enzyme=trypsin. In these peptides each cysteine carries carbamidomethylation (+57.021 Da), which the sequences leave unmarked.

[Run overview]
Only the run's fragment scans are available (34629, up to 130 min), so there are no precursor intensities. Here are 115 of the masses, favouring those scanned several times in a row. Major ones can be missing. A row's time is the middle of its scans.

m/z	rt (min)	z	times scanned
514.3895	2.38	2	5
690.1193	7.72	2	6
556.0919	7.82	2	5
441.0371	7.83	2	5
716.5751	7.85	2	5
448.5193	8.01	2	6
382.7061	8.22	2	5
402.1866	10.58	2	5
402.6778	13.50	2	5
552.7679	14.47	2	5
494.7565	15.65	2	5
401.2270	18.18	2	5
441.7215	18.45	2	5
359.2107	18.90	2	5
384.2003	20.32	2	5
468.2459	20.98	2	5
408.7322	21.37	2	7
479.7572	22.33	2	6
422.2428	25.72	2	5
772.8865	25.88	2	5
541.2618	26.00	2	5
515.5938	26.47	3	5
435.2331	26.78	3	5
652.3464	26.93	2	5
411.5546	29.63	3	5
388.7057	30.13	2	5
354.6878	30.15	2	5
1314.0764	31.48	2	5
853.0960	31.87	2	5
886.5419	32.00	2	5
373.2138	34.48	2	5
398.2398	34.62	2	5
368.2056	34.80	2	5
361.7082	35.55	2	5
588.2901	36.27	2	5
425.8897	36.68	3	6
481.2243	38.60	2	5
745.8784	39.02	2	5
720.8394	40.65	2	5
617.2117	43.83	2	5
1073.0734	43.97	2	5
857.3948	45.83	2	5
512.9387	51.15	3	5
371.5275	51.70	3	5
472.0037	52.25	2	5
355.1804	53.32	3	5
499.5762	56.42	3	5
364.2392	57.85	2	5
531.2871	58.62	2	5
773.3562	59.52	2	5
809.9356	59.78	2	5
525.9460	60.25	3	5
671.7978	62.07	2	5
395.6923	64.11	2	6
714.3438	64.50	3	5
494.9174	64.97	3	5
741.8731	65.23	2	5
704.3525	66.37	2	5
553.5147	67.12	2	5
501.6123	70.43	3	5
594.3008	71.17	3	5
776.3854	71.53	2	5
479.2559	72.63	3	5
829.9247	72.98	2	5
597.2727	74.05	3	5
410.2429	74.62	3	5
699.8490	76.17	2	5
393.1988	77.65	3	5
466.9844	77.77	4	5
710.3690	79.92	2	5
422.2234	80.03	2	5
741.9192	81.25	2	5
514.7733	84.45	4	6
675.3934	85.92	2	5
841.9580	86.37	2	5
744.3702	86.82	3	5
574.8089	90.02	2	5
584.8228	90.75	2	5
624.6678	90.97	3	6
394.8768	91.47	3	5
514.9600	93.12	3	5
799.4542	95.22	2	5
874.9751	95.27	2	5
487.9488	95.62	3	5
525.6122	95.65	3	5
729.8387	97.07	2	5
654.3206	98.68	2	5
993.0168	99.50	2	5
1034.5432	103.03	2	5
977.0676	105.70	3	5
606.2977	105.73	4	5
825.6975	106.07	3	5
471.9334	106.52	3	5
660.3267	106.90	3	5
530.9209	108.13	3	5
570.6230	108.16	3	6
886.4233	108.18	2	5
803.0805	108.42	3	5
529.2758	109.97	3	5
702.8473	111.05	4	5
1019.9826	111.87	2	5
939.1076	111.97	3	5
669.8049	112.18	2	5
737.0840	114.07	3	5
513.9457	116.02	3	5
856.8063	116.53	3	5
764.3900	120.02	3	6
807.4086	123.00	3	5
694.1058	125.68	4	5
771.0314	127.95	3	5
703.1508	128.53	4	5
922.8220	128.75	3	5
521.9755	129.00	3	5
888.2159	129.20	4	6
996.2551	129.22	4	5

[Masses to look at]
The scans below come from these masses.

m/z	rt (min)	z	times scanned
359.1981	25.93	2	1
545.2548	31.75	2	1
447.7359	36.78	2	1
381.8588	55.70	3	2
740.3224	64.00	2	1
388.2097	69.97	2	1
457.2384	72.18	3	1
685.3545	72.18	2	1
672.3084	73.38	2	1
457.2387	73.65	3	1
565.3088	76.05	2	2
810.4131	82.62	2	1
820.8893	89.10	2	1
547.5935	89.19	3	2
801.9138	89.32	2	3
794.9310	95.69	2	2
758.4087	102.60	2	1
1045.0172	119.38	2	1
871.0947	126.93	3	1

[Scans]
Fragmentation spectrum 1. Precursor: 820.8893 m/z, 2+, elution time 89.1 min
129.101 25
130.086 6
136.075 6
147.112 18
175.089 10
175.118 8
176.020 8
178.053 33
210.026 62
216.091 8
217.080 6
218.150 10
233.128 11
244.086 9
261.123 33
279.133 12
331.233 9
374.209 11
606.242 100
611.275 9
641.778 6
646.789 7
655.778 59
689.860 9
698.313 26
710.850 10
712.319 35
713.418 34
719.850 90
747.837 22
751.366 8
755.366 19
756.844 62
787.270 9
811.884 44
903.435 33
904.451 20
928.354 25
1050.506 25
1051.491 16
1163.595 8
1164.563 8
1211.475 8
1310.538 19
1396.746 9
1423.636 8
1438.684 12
Fragment ions: {"y13²⁺": 719.85, "prec-H2O²⁺": 811.88, "y7": 713.42, "y1-H2O": 129.10, "b8": 928.35, "y14²⁺": 755.37, "b12": 1310.54, "y1": 147.11, "y13": 1438.68, "a2": 175.09, "y13-H2O²⁺": 710.85, "y2": 218.15, "y3": 331.23, "b11": 1211.48, "b13": 1423.64, "y1-NH3": 130.09, "imm. Y": 136.08}
Assignment: MAPYNEAIPADVIAK with a calcium ion in place of two protons (+37.947 Da) (unlocalised)
ID confidence: fairly high

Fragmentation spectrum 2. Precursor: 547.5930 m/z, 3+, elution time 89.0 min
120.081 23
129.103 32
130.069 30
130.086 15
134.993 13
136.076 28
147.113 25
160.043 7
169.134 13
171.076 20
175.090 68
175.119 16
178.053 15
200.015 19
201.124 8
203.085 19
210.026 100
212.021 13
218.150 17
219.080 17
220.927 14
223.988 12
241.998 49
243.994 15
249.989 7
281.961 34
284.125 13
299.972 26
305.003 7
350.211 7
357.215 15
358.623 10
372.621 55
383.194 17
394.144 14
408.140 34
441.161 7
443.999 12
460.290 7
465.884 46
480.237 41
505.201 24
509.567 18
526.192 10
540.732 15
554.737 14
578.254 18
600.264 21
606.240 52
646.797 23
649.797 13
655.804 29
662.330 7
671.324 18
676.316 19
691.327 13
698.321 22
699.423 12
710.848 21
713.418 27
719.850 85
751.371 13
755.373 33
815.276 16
Same neutral mass as scan 1, at another charge and at about the same time. Shared peaks include that scan's y1, y2, y7, y13²⁺ and y14²⁺.
Fragment ions: {"y13²⁺": 719.85, "a2": 175.09, "y13³⁺": 480.24, "y14²⁺": 755.37, "y1-H2O": 129.10, "imm. Y": 136.08, "y7": 713.42, "y1": 147.11, "y13-H2O²⁺": 710.85, "b2": 203.09, "y12²⁺": 671.32, "y2": 218.15, "int. PADV": 383.19, "b7": 815.28, "y7²⁺": 357.22, "y1-NH3": 130.09, "int. PAD": 284.13, "y2-NH3": 201.12}
Assignment: MAPYNEAIPADVIAK + a calcium ion in place of two protons (+37.947 Da) (site open)
ID confidence: fairly high

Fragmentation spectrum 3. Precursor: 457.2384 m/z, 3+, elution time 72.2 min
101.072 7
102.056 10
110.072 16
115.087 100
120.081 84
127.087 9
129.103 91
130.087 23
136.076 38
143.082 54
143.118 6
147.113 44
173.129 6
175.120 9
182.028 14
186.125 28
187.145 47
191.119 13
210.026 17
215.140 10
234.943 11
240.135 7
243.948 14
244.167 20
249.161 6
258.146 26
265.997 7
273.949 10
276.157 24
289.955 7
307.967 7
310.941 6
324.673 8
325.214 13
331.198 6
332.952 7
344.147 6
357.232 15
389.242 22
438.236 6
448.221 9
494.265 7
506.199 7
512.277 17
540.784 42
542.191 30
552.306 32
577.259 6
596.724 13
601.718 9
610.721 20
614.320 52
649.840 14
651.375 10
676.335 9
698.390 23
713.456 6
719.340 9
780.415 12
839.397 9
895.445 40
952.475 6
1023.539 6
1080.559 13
Fragment ions: {"a2": 115.09, "y1-H2O": 129.10, "imm. F": 120.08, "b2": 143.08, "y10²⁺": 614.32, "y1": 147.11, "y9²⁺": 540.78, "y7": 895.45, "imm. Y": 136.08, "y4": 552.31, "int. GK": 186.13, "y2-H2O": 258.15, "y2": 276.16, "y1-NH3": 130.09, "y3": 389.24, "y8²⁺": 512.28, "y11²⁺": 649.84, "y9": 1080.56, "y6": 780.42, "imm. E": 102.06, "y5": 651.38, "b7": 719.34, "y7²⁺": 448.22, "y8": 1023.54, "int. DEV": 344.15}
Assignment: AAFGKDEVYLEK
ID confidence: high

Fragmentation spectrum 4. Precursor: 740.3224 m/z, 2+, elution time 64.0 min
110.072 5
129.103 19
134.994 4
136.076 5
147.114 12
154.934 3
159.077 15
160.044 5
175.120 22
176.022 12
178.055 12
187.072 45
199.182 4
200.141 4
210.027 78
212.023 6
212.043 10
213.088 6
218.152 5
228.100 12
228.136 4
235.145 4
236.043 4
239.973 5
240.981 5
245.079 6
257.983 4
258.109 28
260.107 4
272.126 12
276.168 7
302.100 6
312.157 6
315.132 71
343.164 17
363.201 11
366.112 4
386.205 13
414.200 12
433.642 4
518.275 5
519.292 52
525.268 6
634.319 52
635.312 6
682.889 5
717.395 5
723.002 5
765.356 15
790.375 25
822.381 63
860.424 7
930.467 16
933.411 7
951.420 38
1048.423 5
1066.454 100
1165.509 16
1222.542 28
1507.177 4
Fragment ions: {"y10": 1066.45, "b4": 315.13, "y8": 822.38, "y5": 519.29, "y6": 634.32, "b2": 187.07, "y9": 951.42, "y12": 1222.54, "b3": 258.11, "y1": 175.12, "int. AGVD": 343.16, "a2": 159.08, "y7": 765.36, "a5": 386.21, "b5": 414.20, "int. GVD": 272.13, "y3": 363.20, "y9-H2O": 933.41, "y2": 276.17, "int. DE": 245.08, "int. DEG": 302.10, "int. AGV": 228.14}
Assignment: DAAGVDEGMN(deam)GVSTR
ID confidence: high

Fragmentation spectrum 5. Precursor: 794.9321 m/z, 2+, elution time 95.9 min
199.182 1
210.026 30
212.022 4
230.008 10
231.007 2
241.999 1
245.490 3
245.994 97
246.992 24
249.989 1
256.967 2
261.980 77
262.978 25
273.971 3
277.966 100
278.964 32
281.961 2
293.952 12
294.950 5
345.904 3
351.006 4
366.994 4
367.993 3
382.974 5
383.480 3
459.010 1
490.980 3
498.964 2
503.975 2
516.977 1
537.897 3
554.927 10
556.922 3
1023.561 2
Fragment ions: no assignments
Assignment: none found

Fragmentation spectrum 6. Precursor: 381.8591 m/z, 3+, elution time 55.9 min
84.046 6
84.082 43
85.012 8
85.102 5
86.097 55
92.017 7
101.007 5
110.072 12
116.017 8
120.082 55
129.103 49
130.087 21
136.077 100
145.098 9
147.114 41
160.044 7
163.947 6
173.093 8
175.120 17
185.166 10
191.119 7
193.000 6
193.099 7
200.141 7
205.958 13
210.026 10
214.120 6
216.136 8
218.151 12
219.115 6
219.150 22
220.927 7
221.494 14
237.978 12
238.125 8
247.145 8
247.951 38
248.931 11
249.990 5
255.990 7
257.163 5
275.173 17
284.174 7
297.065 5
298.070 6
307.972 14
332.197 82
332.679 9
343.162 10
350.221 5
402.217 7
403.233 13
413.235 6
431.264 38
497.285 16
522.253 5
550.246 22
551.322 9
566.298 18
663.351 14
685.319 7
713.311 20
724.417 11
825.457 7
Fragment ions: {"imm. Y": 136.08, "y4": 332.20, "imm. F": 120.08, "y1-H2O": 129.10, "imm. K-NH3": 84.08, "y1": 147.11, "y5": 431.26, "b5": 550.25, "y1-NH3": 130.09, "b6": 713.31, "y3": 275.17, "y2": 218.15, "y5²⁺": 216.14, "a6": 685.32, "y2-H2O": 200.14, "int. VGG": 214.12, "a5": 522.25, "y3-H2O": 257.16}
Assignment: KFGCGYVGGAK
ID confidence: high

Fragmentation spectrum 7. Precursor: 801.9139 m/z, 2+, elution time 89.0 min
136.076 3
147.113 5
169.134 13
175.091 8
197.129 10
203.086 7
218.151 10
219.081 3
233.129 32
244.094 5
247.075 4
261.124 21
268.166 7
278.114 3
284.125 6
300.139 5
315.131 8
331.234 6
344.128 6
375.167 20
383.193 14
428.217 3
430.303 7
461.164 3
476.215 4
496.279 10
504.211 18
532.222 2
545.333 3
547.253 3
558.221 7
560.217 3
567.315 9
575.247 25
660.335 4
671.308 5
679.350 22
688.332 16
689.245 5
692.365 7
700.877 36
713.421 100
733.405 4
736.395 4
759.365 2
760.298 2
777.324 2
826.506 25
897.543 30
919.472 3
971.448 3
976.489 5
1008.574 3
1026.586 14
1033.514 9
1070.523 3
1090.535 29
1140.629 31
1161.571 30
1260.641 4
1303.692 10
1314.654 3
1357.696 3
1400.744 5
Compared with scan 2, the neutral mass is about 37.94 Da lighter. Recurring here: that scan's b2, y1, y2 and y7. Shifted by that mass, divided by the ion's charge: that scan's b7 to 777.32, y13²⁺ to 700.88, y14²⁺ to 736.40.
Fragment ions: {"y7": 713.42, "y13²⁺": 700.88, "int. PY-CO": 233.13, "y11": 1140.63, "y9": 897.54, "int. PYNEA": 575.25, "y8": 826.51, "int. PY": 261.12, "int. PYN": 375.17, "int. PYNE": 504.21, "int. PYNEAI": 688.33, "y10": 1026.59, "int. PADV": 383.19, "int. PADVI": 496.28, "y12": 1303.69, "y2": 218.15, "int. PADVIA": 567.32, "a2": 175.09, "int. NEA": 315.13, "b2": 203.09, "y4": 430.30, "y13-NH3²⁺": 692.37, "y3": 331.23, "int. PAD": 284.13, "b3": 300.14, "y13": 1400.74, "y1": 147.11, "int. NE": 244.09, "y14²⁺": 736.40, "imm. Y": 136.08, "b5-NH3": 560.22, "int. NEAI": 428.22, "y10-H2O": 1008.57, "y5": 545.33, "int. YN": 278.11, "b7-NH3": 760.30, "b7": 777.32}
Assignment: MAPYNEAIPADVIAK
ID confidence: high
Likely co-fragmented peptide: DMPVAGGGGEAAMTALR (2+, m/z 802.38): b2 247.08, b3 344.13, y7 733.41, y9 919.47, y10 976.49, y11 1033.51, y12 1090.54, y13 1161.57, y14 1260.64, y15 1357.70

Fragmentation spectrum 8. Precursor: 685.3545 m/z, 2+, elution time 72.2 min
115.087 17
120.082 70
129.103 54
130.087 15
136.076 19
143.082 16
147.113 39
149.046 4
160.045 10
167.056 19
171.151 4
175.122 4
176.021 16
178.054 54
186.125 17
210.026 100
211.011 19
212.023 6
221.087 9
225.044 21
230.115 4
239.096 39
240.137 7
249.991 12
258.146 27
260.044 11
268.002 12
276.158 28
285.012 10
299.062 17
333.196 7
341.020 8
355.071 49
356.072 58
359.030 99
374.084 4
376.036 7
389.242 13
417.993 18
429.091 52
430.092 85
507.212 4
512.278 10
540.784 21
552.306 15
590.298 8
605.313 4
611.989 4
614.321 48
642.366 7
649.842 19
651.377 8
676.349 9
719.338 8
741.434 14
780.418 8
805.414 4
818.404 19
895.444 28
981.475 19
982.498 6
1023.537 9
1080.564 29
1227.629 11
The same neutral mass as scan 3, in a different charge state and at about the same time. The peaks in common include that scan's y6, y7, y8, y8²⁺, y9, y9²⁺, y10²⁺ and y11²⁺.
Fragment ions: {"imm. F": 120.08, "y1-H2O": 129.10, "y10²⁺": 614.32, "y1": 147.11, "y9": 1080.56, "y7": 895.44, "y2": 276.16, "y2-H2O": 258.15, "y9²⁺": 540.78, "imm. Y": 136.08, "y11²⁺": 649.84, "b9": 981.48, "b8": 818.40, "a2": 115.09, "b2": 143.08, "y1-NH3": 130.09, "y4": 552.31, "y3": 389.24, "y10": 1227.63, "y8²⁺": 512.28, "y8": 1023.54, "prec-H2O²⁺": 676.35, "y6": 780.42, "b7": 719.34, "b6": 590.30, "y5": 651.38, "int. FGK": 333.20, "int. DEVY": 507.21, "y10-H2O²⁺": 605.31}
Assignment: AAFGKDEVYLEK
ID confidence: high

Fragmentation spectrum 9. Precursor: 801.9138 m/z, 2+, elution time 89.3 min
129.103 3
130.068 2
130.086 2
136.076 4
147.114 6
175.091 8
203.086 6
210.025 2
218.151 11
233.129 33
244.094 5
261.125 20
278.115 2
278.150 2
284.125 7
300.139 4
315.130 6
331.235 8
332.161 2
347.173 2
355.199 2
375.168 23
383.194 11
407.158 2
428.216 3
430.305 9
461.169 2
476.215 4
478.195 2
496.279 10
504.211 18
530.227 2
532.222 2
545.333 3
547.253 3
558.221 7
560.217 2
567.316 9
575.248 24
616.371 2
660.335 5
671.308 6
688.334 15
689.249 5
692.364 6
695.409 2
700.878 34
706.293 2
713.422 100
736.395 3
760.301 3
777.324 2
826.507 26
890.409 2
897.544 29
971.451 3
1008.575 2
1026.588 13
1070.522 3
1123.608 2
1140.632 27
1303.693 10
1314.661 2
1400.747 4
Same precursor as scan 7 and at about the same time. Recurring here: that scan's y8, y9, y10, y11, y12, y13, y13²⁺ and y14²⁺.
Fragment ions: {"y7": 713.42, "y13²⁺": 700.88, "int. PY-CO": 233.13, "y9": 897.54, "y11": 1140.63, "y8": 826.51, "int. PYNEA": 575.25, "int. PYN": 375.17, "int. PY": 261.13, "int. PYNE": 504.21, "int. PYNEAI": 688.33, "y10": 1026.59, "int. PADV": 383.19, "y2": 218.15, "int. PADVI": 496.28, "y12": 1303.69, "y4": 430.31, "int. PADVIA": 567.32, "y3": 331.24, "a2": 175.09, "int. PAD": 284.13, "b2": 203.09, "int. NEA": 315.13, "y1": 147.11, "y13-NH3²⁺": 692.36, "int. NE": 244.09, "imm. Y": 136.08, "b3": 300.14, "y13": 1400.75, "y5": 545.33, "y14²⁺": 736.40, "y1-H2O": 129.10, "int. NEAI": 428.22, "b7-NH3": 760.30, "int. YN": 278.12, "b7": 777.32, "y10-H2O": 1008.58, "int. YNEA": 478.20, "y7-H2O": 695.41, "int. APY": 332.16, "b8": 890.41, "int. YNE": 407.16, "y11-NH3": 1123.61, "b5-NH3": 560.22, "b6": 706.29, "y1-NH3": 130.09, "y6": 616.37}
Assignment: MAPYNEAIPADVIAK
ID confidence: high

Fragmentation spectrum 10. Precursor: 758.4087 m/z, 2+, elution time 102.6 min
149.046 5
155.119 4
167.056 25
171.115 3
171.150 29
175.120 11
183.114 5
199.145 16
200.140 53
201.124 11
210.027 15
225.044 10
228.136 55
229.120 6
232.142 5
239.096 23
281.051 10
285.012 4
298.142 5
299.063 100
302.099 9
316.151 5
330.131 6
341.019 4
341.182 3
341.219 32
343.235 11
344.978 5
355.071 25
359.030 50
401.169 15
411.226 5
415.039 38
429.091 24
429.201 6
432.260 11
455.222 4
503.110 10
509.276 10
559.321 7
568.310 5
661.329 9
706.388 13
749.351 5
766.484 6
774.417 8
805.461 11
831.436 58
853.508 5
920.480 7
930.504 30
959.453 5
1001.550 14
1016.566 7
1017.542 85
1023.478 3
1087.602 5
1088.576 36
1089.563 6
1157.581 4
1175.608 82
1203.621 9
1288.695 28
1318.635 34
Fragment ions: {"y12": 1175.61, "y8": 831.44, "b2": 228.14, "a2": 200.14, "y11": 1088.58, "b3": 341.22, "y9": 930.50, "y13": 1288.70, "y10": 1001.55, "y4": 432.26, "y1": 175.12, "y6": 661.33, "y7": 774.42, "b4-NH3": 411.23, "int. DSL-H2O": 298.14, "b6-H2O": 568.31, "int. DSL": 316.15, "y2": 232.14}
Assignment: NLISSAVGLNDSLGR
ID confidence: high
Likely co-fragmented peptide: VVDDAPDVFGVVER (2+, m/z 758.88): b2 199.15, b4 429.20, y5 559.32, y6 706.39, y7 805.46, y9 1017.54, y12 1318.64

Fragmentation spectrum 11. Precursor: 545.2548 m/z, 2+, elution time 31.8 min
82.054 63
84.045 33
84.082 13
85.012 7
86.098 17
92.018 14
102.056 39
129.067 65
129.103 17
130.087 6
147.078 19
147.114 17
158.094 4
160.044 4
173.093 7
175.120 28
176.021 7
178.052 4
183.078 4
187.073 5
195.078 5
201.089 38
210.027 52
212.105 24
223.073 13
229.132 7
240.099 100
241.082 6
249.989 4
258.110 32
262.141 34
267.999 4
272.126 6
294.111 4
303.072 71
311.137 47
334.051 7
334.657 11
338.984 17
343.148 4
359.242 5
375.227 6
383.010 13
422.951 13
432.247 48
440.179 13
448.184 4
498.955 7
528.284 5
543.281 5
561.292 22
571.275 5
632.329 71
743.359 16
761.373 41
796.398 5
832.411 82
Fragment ions: {"b2-H2O": 240.10, "y8": 832.41, "y6": 632.33, "y4": 432.25, "b3-H2O": 311.14, "y7": 761.37, "a1": 102.06, "int. AE": 201.09, "y2": 262.14, "imm. E-H2O": 84.05, "b2": 258.11, "y5": 561.29, "imm. L/I": 86.10, "y1": 147.11, "y1-H2O": 129.10, "y7-H2O": 743.36, "imm. K-NH3": 84.08, "b4-H2O": 440.18, "int. AE-CO": 173.09, "b2-NH3": 241.08, "y1-NH3": 130.09, "int. AEA": 272.13, "y3": 375.23, "int. EG": 187.07, "y5-H2O": 543.28, "int. AE-H2O": 183.08}
Assignment: EQAEAEGLDK
ID confidence: high

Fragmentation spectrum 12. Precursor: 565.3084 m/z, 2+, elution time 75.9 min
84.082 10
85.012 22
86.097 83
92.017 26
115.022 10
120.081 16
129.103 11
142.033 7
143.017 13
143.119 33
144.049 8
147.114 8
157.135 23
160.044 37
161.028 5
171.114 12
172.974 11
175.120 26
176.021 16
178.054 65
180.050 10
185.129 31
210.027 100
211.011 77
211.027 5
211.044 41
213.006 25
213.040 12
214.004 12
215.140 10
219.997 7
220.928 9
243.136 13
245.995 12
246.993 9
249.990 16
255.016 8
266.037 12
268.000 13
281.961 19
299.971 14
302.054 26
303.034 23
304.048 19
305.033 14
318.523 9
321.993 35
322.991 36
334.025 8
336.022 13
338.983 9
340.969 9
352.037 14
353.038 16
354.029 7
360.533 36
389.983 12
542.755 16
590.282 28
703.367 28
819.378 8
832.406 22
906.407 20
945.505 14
Fragment ions: {"imm. L/I": 86.10, "b2": 185.13, "y7": 703.37, "y6": 590.28, "a2": 157.14, "y8": 832.41, "y9": 945.51, "y1-H2O": 129.10, "imm. K-NH3": 84.08, "y1": 147.11}
Assignment: LALELGADEAK
ID confidence: high

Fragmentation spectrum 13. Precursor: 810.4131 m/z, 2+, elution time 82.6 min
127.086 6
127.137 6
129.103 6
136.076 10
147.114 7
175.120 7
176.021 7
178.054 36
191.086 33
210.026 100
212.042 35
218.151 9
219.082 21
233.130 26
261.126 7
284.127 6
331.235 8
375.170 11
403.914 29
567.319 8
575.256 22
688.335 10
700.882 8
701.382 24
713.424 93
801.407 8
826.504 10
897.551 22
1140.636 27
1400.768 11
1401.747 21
Fragment ions: {"y7": 713.42, "a2": 191.09, "y11": 1140.64, "int. PY-CO": 233.13, "y13²⁺ iso1": 701.38, "y9": 897.55, "b2": 219.08, "int. PYN": 375.17, "y13": 1400.77, "y8": 826.50, "imm. Y": 136.08, "int. PYNEAI": 688.34, "y2": 218.15, "int. PADVIA": 567.32, "prec-NH3²⁺": 801.41, "y13²⁺": 700.88, "y3": 331.24, "int. PY": 261.13, "y1": 147.11, "y1-H2O": 129.10, "int. PAD": 284.13}
Assignment: M(ox)APYNEAIPADVIAK as its M+1 isotope
ID confidence: high

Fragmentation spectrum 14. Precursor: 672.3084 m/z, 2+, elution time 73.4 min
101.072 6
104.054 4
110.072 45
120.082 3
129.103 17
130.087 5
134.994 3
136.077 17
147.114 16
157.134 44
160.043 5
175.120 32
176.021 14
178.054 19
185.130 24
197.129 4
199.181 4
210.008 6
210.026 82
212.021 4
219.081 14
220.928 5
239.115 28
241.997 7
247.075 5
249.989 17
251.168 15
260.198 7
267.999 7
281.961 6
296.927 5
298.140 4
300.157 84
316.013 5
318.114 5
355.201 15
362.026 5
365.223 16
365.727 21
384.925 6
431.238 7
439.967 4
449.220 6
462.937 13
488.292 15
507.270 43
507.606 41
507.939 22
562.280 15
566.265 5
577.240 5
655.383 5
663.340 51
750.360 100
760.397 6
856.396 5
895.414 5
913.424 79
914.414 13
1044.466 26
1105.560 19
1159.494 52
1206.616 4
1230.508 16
Fragment ions: {"y7": 750.36, "b3": 300.16, "y8": 913.42, "y10": 1159.49, "a2": 157.13, "y1": 175.12, "y9": 1044.47, "b2": 185.13, "imm. Y": 136.08, "y5": 562.28, "int. DM-CO": 219.08, "y4": 431.24, "int. DM": 247.08, "y8-H2O": 895.41, "int. ADM": 318.11, "imm. M": 104.05}
Assignment: LADMYSTMNAAR
ID confidence: high

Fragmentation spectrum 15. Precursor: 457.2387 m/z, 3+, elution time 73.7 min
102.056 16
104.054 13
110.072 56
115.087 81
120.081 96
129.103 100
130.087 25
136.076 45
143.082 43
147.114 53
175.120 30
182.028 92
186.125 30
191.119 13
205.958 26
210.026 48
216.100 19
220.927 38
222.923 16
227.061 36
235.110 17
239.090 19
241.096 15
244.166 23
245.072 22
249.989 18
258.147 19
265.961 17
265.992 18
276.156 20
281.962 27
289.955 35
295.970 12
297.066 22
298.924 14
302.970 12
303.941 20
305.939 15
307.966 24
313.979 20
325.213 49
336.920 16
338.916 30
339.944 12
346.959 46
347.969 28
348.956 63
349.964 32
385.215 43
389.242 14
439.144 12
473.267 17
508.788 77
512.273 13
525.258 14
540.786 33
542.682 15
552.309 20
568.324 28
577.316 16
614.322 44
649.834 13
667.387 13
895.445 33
Same neutral mass as scan 8, at another charge. The peaks in common include that scan's y2, y3, y4, y7, y8²⁺, y9²⁺, y10²⁺ and y11²⁺.
Fragment ions: {"y1-H2O": 129.10, "imm. F": 120.08, "a2": 115.09, "y1": 147.11, "imm. Y": 136.08, "y10²⁺": 614.32, "b2": 143.08, "y9²⁺": 540.79, "y7": 895.45, "y1-NH3": 130.09, "y2": 276.16, "y4": 552.31, "y2-H2O": 258.15, "imm. E": 102.06, "y3": 389.24, "y8²⁺": 512.27, "y11²⁺": 649.83}
Assignment: AAFGKDEVYLEK
ID confidence: high

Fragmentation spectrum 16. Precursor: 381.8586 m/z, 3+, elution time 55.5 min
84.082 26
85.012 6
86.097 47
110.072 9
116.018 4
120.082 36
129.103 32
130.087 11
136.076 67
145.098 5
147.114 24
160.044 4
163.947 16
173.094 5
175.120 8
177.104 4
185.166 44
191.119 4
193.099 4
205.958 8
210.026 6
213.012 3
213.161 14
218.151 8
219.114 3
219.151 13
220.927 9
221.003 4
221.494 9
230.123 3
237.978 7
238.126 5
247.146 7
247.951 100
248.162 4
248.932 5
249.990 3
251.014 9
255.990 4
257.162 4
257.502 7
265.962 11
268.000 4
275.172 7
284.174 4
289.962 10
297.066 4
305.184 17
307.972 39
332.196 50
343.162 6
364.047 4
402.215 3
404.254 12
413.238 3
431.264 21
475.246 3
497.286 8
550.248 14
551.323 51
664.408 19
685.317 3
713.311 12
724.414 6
The same precursor as scan 6 and at about the same time. Shared peaks include that scan's b5, b6, y1, y2, y3, y4 and y5.
Fragment ions: {"imm. Y": 136.08, "y4": 332.20, "imm. F": 120.08, "y1-H2O": 129.10, "imm. K-NH3": 84.08, "y1": 147.11, "y5": 431.26, "b5": 550.25, "b6": 713.31, "y1-NH3": 130.09, "y2": 218.15, "y3": 275.17, "y3-H2O": 257.16, "a6": 685.32}
Assignment: KFGCGYVGGAK
ID confidence: high

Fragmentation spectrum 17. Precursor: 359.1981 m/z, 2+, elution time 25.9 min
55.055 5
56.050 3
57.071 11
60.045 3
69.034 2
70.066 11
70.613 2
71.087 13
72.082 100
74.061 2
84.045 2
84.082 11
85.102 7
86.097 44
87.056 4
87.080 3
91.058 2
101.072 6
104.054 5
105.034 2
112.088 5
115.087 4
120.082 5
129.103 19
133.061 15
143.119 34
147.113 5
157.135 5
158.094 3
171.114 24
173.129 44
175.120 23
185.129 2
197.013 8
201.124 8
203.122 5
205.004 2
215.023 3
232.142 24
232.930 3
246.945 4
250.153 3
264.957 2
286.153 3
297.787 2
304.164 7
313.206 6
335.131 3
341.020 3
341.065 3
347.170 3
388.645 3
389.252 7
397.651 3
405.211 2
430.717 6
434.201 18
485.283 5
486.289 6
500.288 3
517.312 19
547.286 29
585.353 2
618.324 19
Fragment ions: {"imm. V": 72.08, "int. LS-CO": 173.13, "imm. L/I": 86.10, "a2": 143.12, "y5": 547.29, "b2": 171.11, "y2": 232.14, "y1": 175.12, "y6": 618.32, "y4": 434.20, "int. LS": 201.12, "imm. R-NH3": 112.09, "int. AL-CO": 157.14, "imm. S": 60.05, "y3": 347.17, "y1-NH3": 158.09, "int. AL": 185.13}
Assignment: VALSDGR
ID confidence: high

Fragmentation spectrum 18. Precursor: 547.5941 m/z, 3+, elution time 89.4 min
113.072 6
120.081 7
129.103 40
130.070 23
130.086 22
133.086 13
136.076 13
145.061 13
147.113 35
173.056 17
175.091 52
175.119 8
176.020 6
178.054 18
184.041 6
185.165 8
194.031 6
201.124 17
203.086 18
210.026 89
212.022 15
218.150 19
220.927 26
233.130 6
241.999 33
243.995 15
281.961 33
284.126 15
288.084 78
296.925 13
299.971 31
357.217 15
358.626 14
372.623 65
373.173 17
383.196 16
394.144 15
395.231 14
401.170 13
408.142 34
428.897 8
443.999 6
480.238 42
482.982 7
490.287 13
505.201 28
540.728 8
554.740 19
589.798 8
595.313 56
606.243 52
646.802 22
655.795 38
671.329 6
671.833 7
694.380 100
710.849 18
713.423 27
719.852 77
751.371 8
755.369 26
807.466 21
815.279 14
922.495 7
Same precursor as scan 2 and at about the same time. The peaks in common include that scan's y1, y2, y7, y7²⁺, y12²⁺, y13²⁺, y13³⁺ and y14²⁺.
Fragment ions: {"y13²⁺": 719.85, "a2": 175.09, "y13³⁺": 480.24, "y1-H2O": 129.10, "y1": 147.11, "y7": 713.42, "y14²⁺": 755.37, "y1-NH3": 130.09, "y2": 218.15, "b2": 203.09, "y13-H2O²⁺": 710.85, "y2-NH3": 201.12, "int. PADV": 383.20, "int. PAD": 284.13, "y7²⁺": 357.22, "b7": 815.28, "imm. Y": 136.08, "y11²⁺": 589.80, "y12²⁺ iso1": 671.83, "y12²⁺": 671.33}
Assignment: MAPYNEAIPADVIAK, carrying a calcium ion in place of two protons (+37.947 Da) at an undetermined site
ID confidence: fairly high

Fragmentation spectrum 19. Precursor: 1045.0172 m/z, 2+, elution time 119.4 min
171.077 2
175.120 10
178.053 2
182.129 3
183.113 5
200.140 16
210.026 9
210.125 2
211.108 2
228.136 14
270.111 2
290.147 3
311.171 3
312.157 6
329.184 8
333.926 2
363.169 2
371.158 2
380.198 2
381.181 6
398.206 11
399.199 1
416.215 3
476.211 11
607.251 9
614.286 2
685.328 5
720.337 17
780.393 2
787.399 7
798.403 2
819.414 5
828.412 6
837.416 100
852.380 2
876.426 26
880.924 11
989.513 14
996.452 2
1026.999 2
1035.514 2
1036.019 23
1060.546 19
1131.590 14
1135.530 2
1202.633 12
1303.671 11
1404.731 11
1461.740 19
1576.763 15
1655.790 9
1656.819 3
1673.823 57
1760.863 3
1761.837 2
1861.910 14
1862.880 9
Fragment ions: {"y17²⁺": 837.42, "y17": 1673.82, "y8": 876.43, "prec-H2O²⁺": 1036.02, "y15": 1461.74, "y10": 1060.55, "y6": 720.34, "a2": 200.14, "y16": 1576.76, "y19": 1861.91, "y11": 1131.59, "y9": 989.51, "b2": 228.14, "y12": 1202.63, "b4-H2O": 398.21, "y4": 476.21, "y13": 1303.67, "y14": 1404.73, "y18²⁺": 880.92, "y1": 175.12, "y17-H2O": 1655.79, "y5": 607.25, "b3": 329.18, "b3-NH3": 312.16, "y17-H2O²⁺": 828.41, "b7": 685.33, "y7": 819.41, "y2": 290.15, "b3-H2O": 311.17, "b4": 416.22, "y18": 1760.86, "y17-NH3": 1656.82, "int. PN(deam)GT": 371.16, "b2-NH3": 211.11, "b2-H2O": 210.13, "int. PN(deam)G": 270.11}
Assignment: QVTSPN(deam)GTTAAALGVLMGEDR
ID confidence: high

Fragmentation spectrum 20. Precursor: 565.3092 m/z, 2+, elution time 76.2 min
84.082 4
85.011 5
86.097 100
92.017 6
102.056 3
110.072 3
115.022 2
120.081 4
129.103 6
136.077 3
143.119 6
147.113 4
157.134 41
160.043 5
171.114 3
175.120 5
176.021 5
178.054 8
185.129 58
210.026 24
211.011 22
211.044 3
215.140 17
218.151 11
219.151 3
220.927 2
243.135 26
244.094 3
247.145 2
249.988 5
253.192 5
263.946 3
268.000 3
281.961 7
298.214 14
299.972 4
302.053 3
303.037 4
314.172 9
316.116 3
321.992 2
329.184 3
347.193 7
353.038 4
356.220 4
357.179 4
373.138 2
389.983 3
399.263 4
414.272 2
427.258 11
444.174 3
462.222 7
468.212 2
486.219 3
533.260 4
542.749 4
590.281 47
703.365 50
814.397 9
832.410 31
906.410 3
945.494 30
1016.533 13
Same precursor as scan 12 and at about the same time. The peaks in common include that scan's b2, y1, y6, y7, y8 and y9.
Fragment ions: {"imm. L/I": 86.10, "b2": 185.13, "y7": 703.37, "y6": 590.28, "a2": 157.13, "y8": 832.41, "y9": 945.49, "int. LE": 243.14, "int. LE-CO": 215.14, "b3": 298.21, "y10": 1016.53, "y2": 218.15, "b4": 427.26, "y8-H2O": 814.40, "int. ALE": 314.17, "y3": 347.19, "y4": 462.22, "int. LG-CO": 143.12, "y1-H2O": 129.10, "y1": 147.11, "y5": 533.26, "int. LEL": 356.22, "int. LGAD": 357.18, "imm. K-NH3": 84.08, "a4": 399.26, "imm. E": 102.06, "int. LG": 171.11, "y3-H2O": 329.18, "int. ADE": 316.12, "int. GAD": 244.09, "int. GADE": 373.14}
Assignment: LALELGADEAK
ID confidence: high

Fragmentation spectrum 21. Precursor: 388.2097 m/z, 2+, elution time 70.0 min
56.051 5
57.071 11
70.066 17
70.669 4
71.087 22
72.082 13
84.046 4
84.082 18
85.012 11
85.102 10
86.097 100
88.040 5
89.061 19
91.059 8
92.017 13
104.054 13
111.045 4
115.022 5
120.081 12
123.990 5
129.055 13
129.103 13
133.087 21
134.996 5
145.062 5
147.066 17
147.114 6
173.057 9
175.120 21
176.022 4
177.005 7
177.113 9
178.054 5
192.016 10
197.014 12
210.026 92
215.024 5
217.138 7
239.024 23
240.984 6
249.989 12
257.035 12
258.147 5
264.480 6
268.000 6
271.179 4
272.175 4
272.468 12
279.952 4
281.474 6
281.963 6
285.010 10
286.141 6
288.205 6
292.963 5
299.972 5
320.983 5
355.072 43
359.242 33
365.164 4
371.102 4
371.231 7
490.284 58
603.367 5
Fragment ions: {"imm. L/I": 86.10, "y4": 490.28, "y3": 359.24, "y1": 175.12, "imm. M": 104.05, "b2": 173.06, "y2": 288.21, "b3": 286.14, "a1": 88.04, "a3": 258.15, "y5": 603.37, "a2": 145.06, "y2-NH3": 271.18}
Assignment: DGLMALR
ID confidence: medium

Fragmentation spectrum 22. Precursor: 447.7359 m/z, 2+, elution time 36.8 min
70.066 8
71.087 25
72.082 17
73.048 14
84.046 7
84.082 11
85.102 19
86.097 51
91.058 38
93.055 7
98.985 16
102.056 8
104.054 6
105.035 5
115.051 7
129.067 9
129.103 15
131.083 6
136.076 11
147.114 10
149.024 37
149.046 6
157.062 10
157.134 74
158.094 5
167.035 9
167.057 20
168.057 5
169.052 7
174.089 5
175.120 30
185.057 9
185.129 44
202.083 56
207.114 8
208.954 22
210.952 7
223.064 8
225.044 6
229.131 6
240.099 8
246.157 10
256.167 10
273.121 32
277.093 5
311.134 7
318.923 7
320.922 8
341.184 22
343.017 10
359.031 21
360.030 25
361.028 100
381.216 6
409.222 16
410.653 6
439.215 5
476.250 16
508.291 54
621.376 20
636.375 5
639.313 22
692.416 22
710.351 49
Fragment ions: {"a2": 157.13, "imm. L/I": 86.10, "y6": 710.35, "b2": 185.13, "y1": 175.12, "y5": 639.31, "y4": 476.25, "imm. Y": 136.08, "b3": 256.17, "imm. E": 102.06, "imm. E-H2O": 84.05, "y1-NH3": 158.09}
Assignment: ALAYTAER
ID confidence: low
Likely co-fragmented peptide: SNAIVYAR (2+, m/z 447.25): b2 202.08, y2 246.16, b3 273.12, y3 409.22, y4 508.29, y5 621.38, y6 692.42

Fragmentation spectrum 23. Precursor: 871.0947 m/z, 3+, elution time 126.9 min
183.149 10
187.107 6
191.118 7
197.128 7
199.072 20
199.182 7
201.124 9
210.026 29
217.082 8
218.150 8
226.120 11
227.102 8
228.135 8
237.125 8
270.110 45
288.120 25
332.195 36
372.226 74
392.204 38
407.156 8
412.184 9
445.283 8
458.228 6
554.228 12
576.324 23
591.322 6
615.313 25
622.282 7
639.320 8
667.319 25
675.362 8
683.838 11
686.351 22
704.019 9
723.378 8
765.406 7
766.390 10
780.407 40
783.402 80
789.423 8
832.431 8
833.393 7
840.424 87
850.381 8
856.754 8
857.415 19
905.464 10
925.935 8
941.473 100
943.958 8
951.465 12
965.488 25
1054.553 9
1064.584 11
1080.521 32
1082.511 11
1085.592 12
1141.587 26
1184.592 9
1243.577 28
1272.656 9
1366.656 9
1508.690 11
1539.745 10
Fragment ions: {"y10": 941.47, "y9": 840.42, "y8": 783.40, "y3": 372.23, "y8²⁺": 392.20, "y12": 1141.59, "b6": 667.32, "y6": 615.31, "y7": 686.35, "b5": 554.23, "b9": 951.47, "int. PQ": 226.12, "b10": 1082.51, "b7": 766.39, "int. SI": 201.12, "y11": 1054.55, "int. GEPQ": 412.18, "a6": 639.32, "int. VQ": 228.14, "b4": 407.16, "int. EP": 227.10}
Assignment: AGYDFIVQGMSGLMSITGPAGGEPQK
ID confidence: fairly high

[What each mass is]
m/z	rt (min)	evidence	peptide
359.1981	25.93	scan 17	VALSDGR
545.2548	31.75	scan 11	EQAEAEGLDK
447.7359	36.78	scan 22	ALAYTAER (uncertain)
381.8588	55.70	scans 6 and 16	KFGCGYVGGAK
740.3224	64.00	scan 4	DAAGVDEGMN(deam)GVSTR
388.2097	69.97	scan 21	DGLMALR (uncertain)
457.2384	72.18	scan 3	AAFGKDEVYLEK
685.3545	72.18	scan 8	AAFGKDEVYLEK
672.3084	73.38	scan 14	LADMYSTMNAAR
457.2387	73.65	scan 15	AAFGKDEVYLEK
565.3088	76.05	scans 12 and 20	LALELGADEAK
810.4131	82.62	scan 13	M(ox)APYNEAIPADVIAK as its M+1 isotope
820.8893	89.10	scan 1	MAPYNEAIPADVIAK + a calcium ion in place of two protons (+37.947 Da) (site open)
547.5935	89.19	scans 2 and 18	MAPYNEAIPADVIAK, carrying a calcium ion in place of two protons (+37.947 Da) at an undetermined site
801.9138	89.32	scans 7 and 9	MAPYNEAIPADVIAK
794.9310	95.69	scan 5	unknown
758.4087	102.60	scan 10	NLISSAVGLNDSLGR
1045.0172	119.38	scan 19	QVTSPN(deam)GTTAAALGVLMGEDR
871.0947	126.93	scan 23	AGYDFIVQGMSGLMSITGPAGGEPQK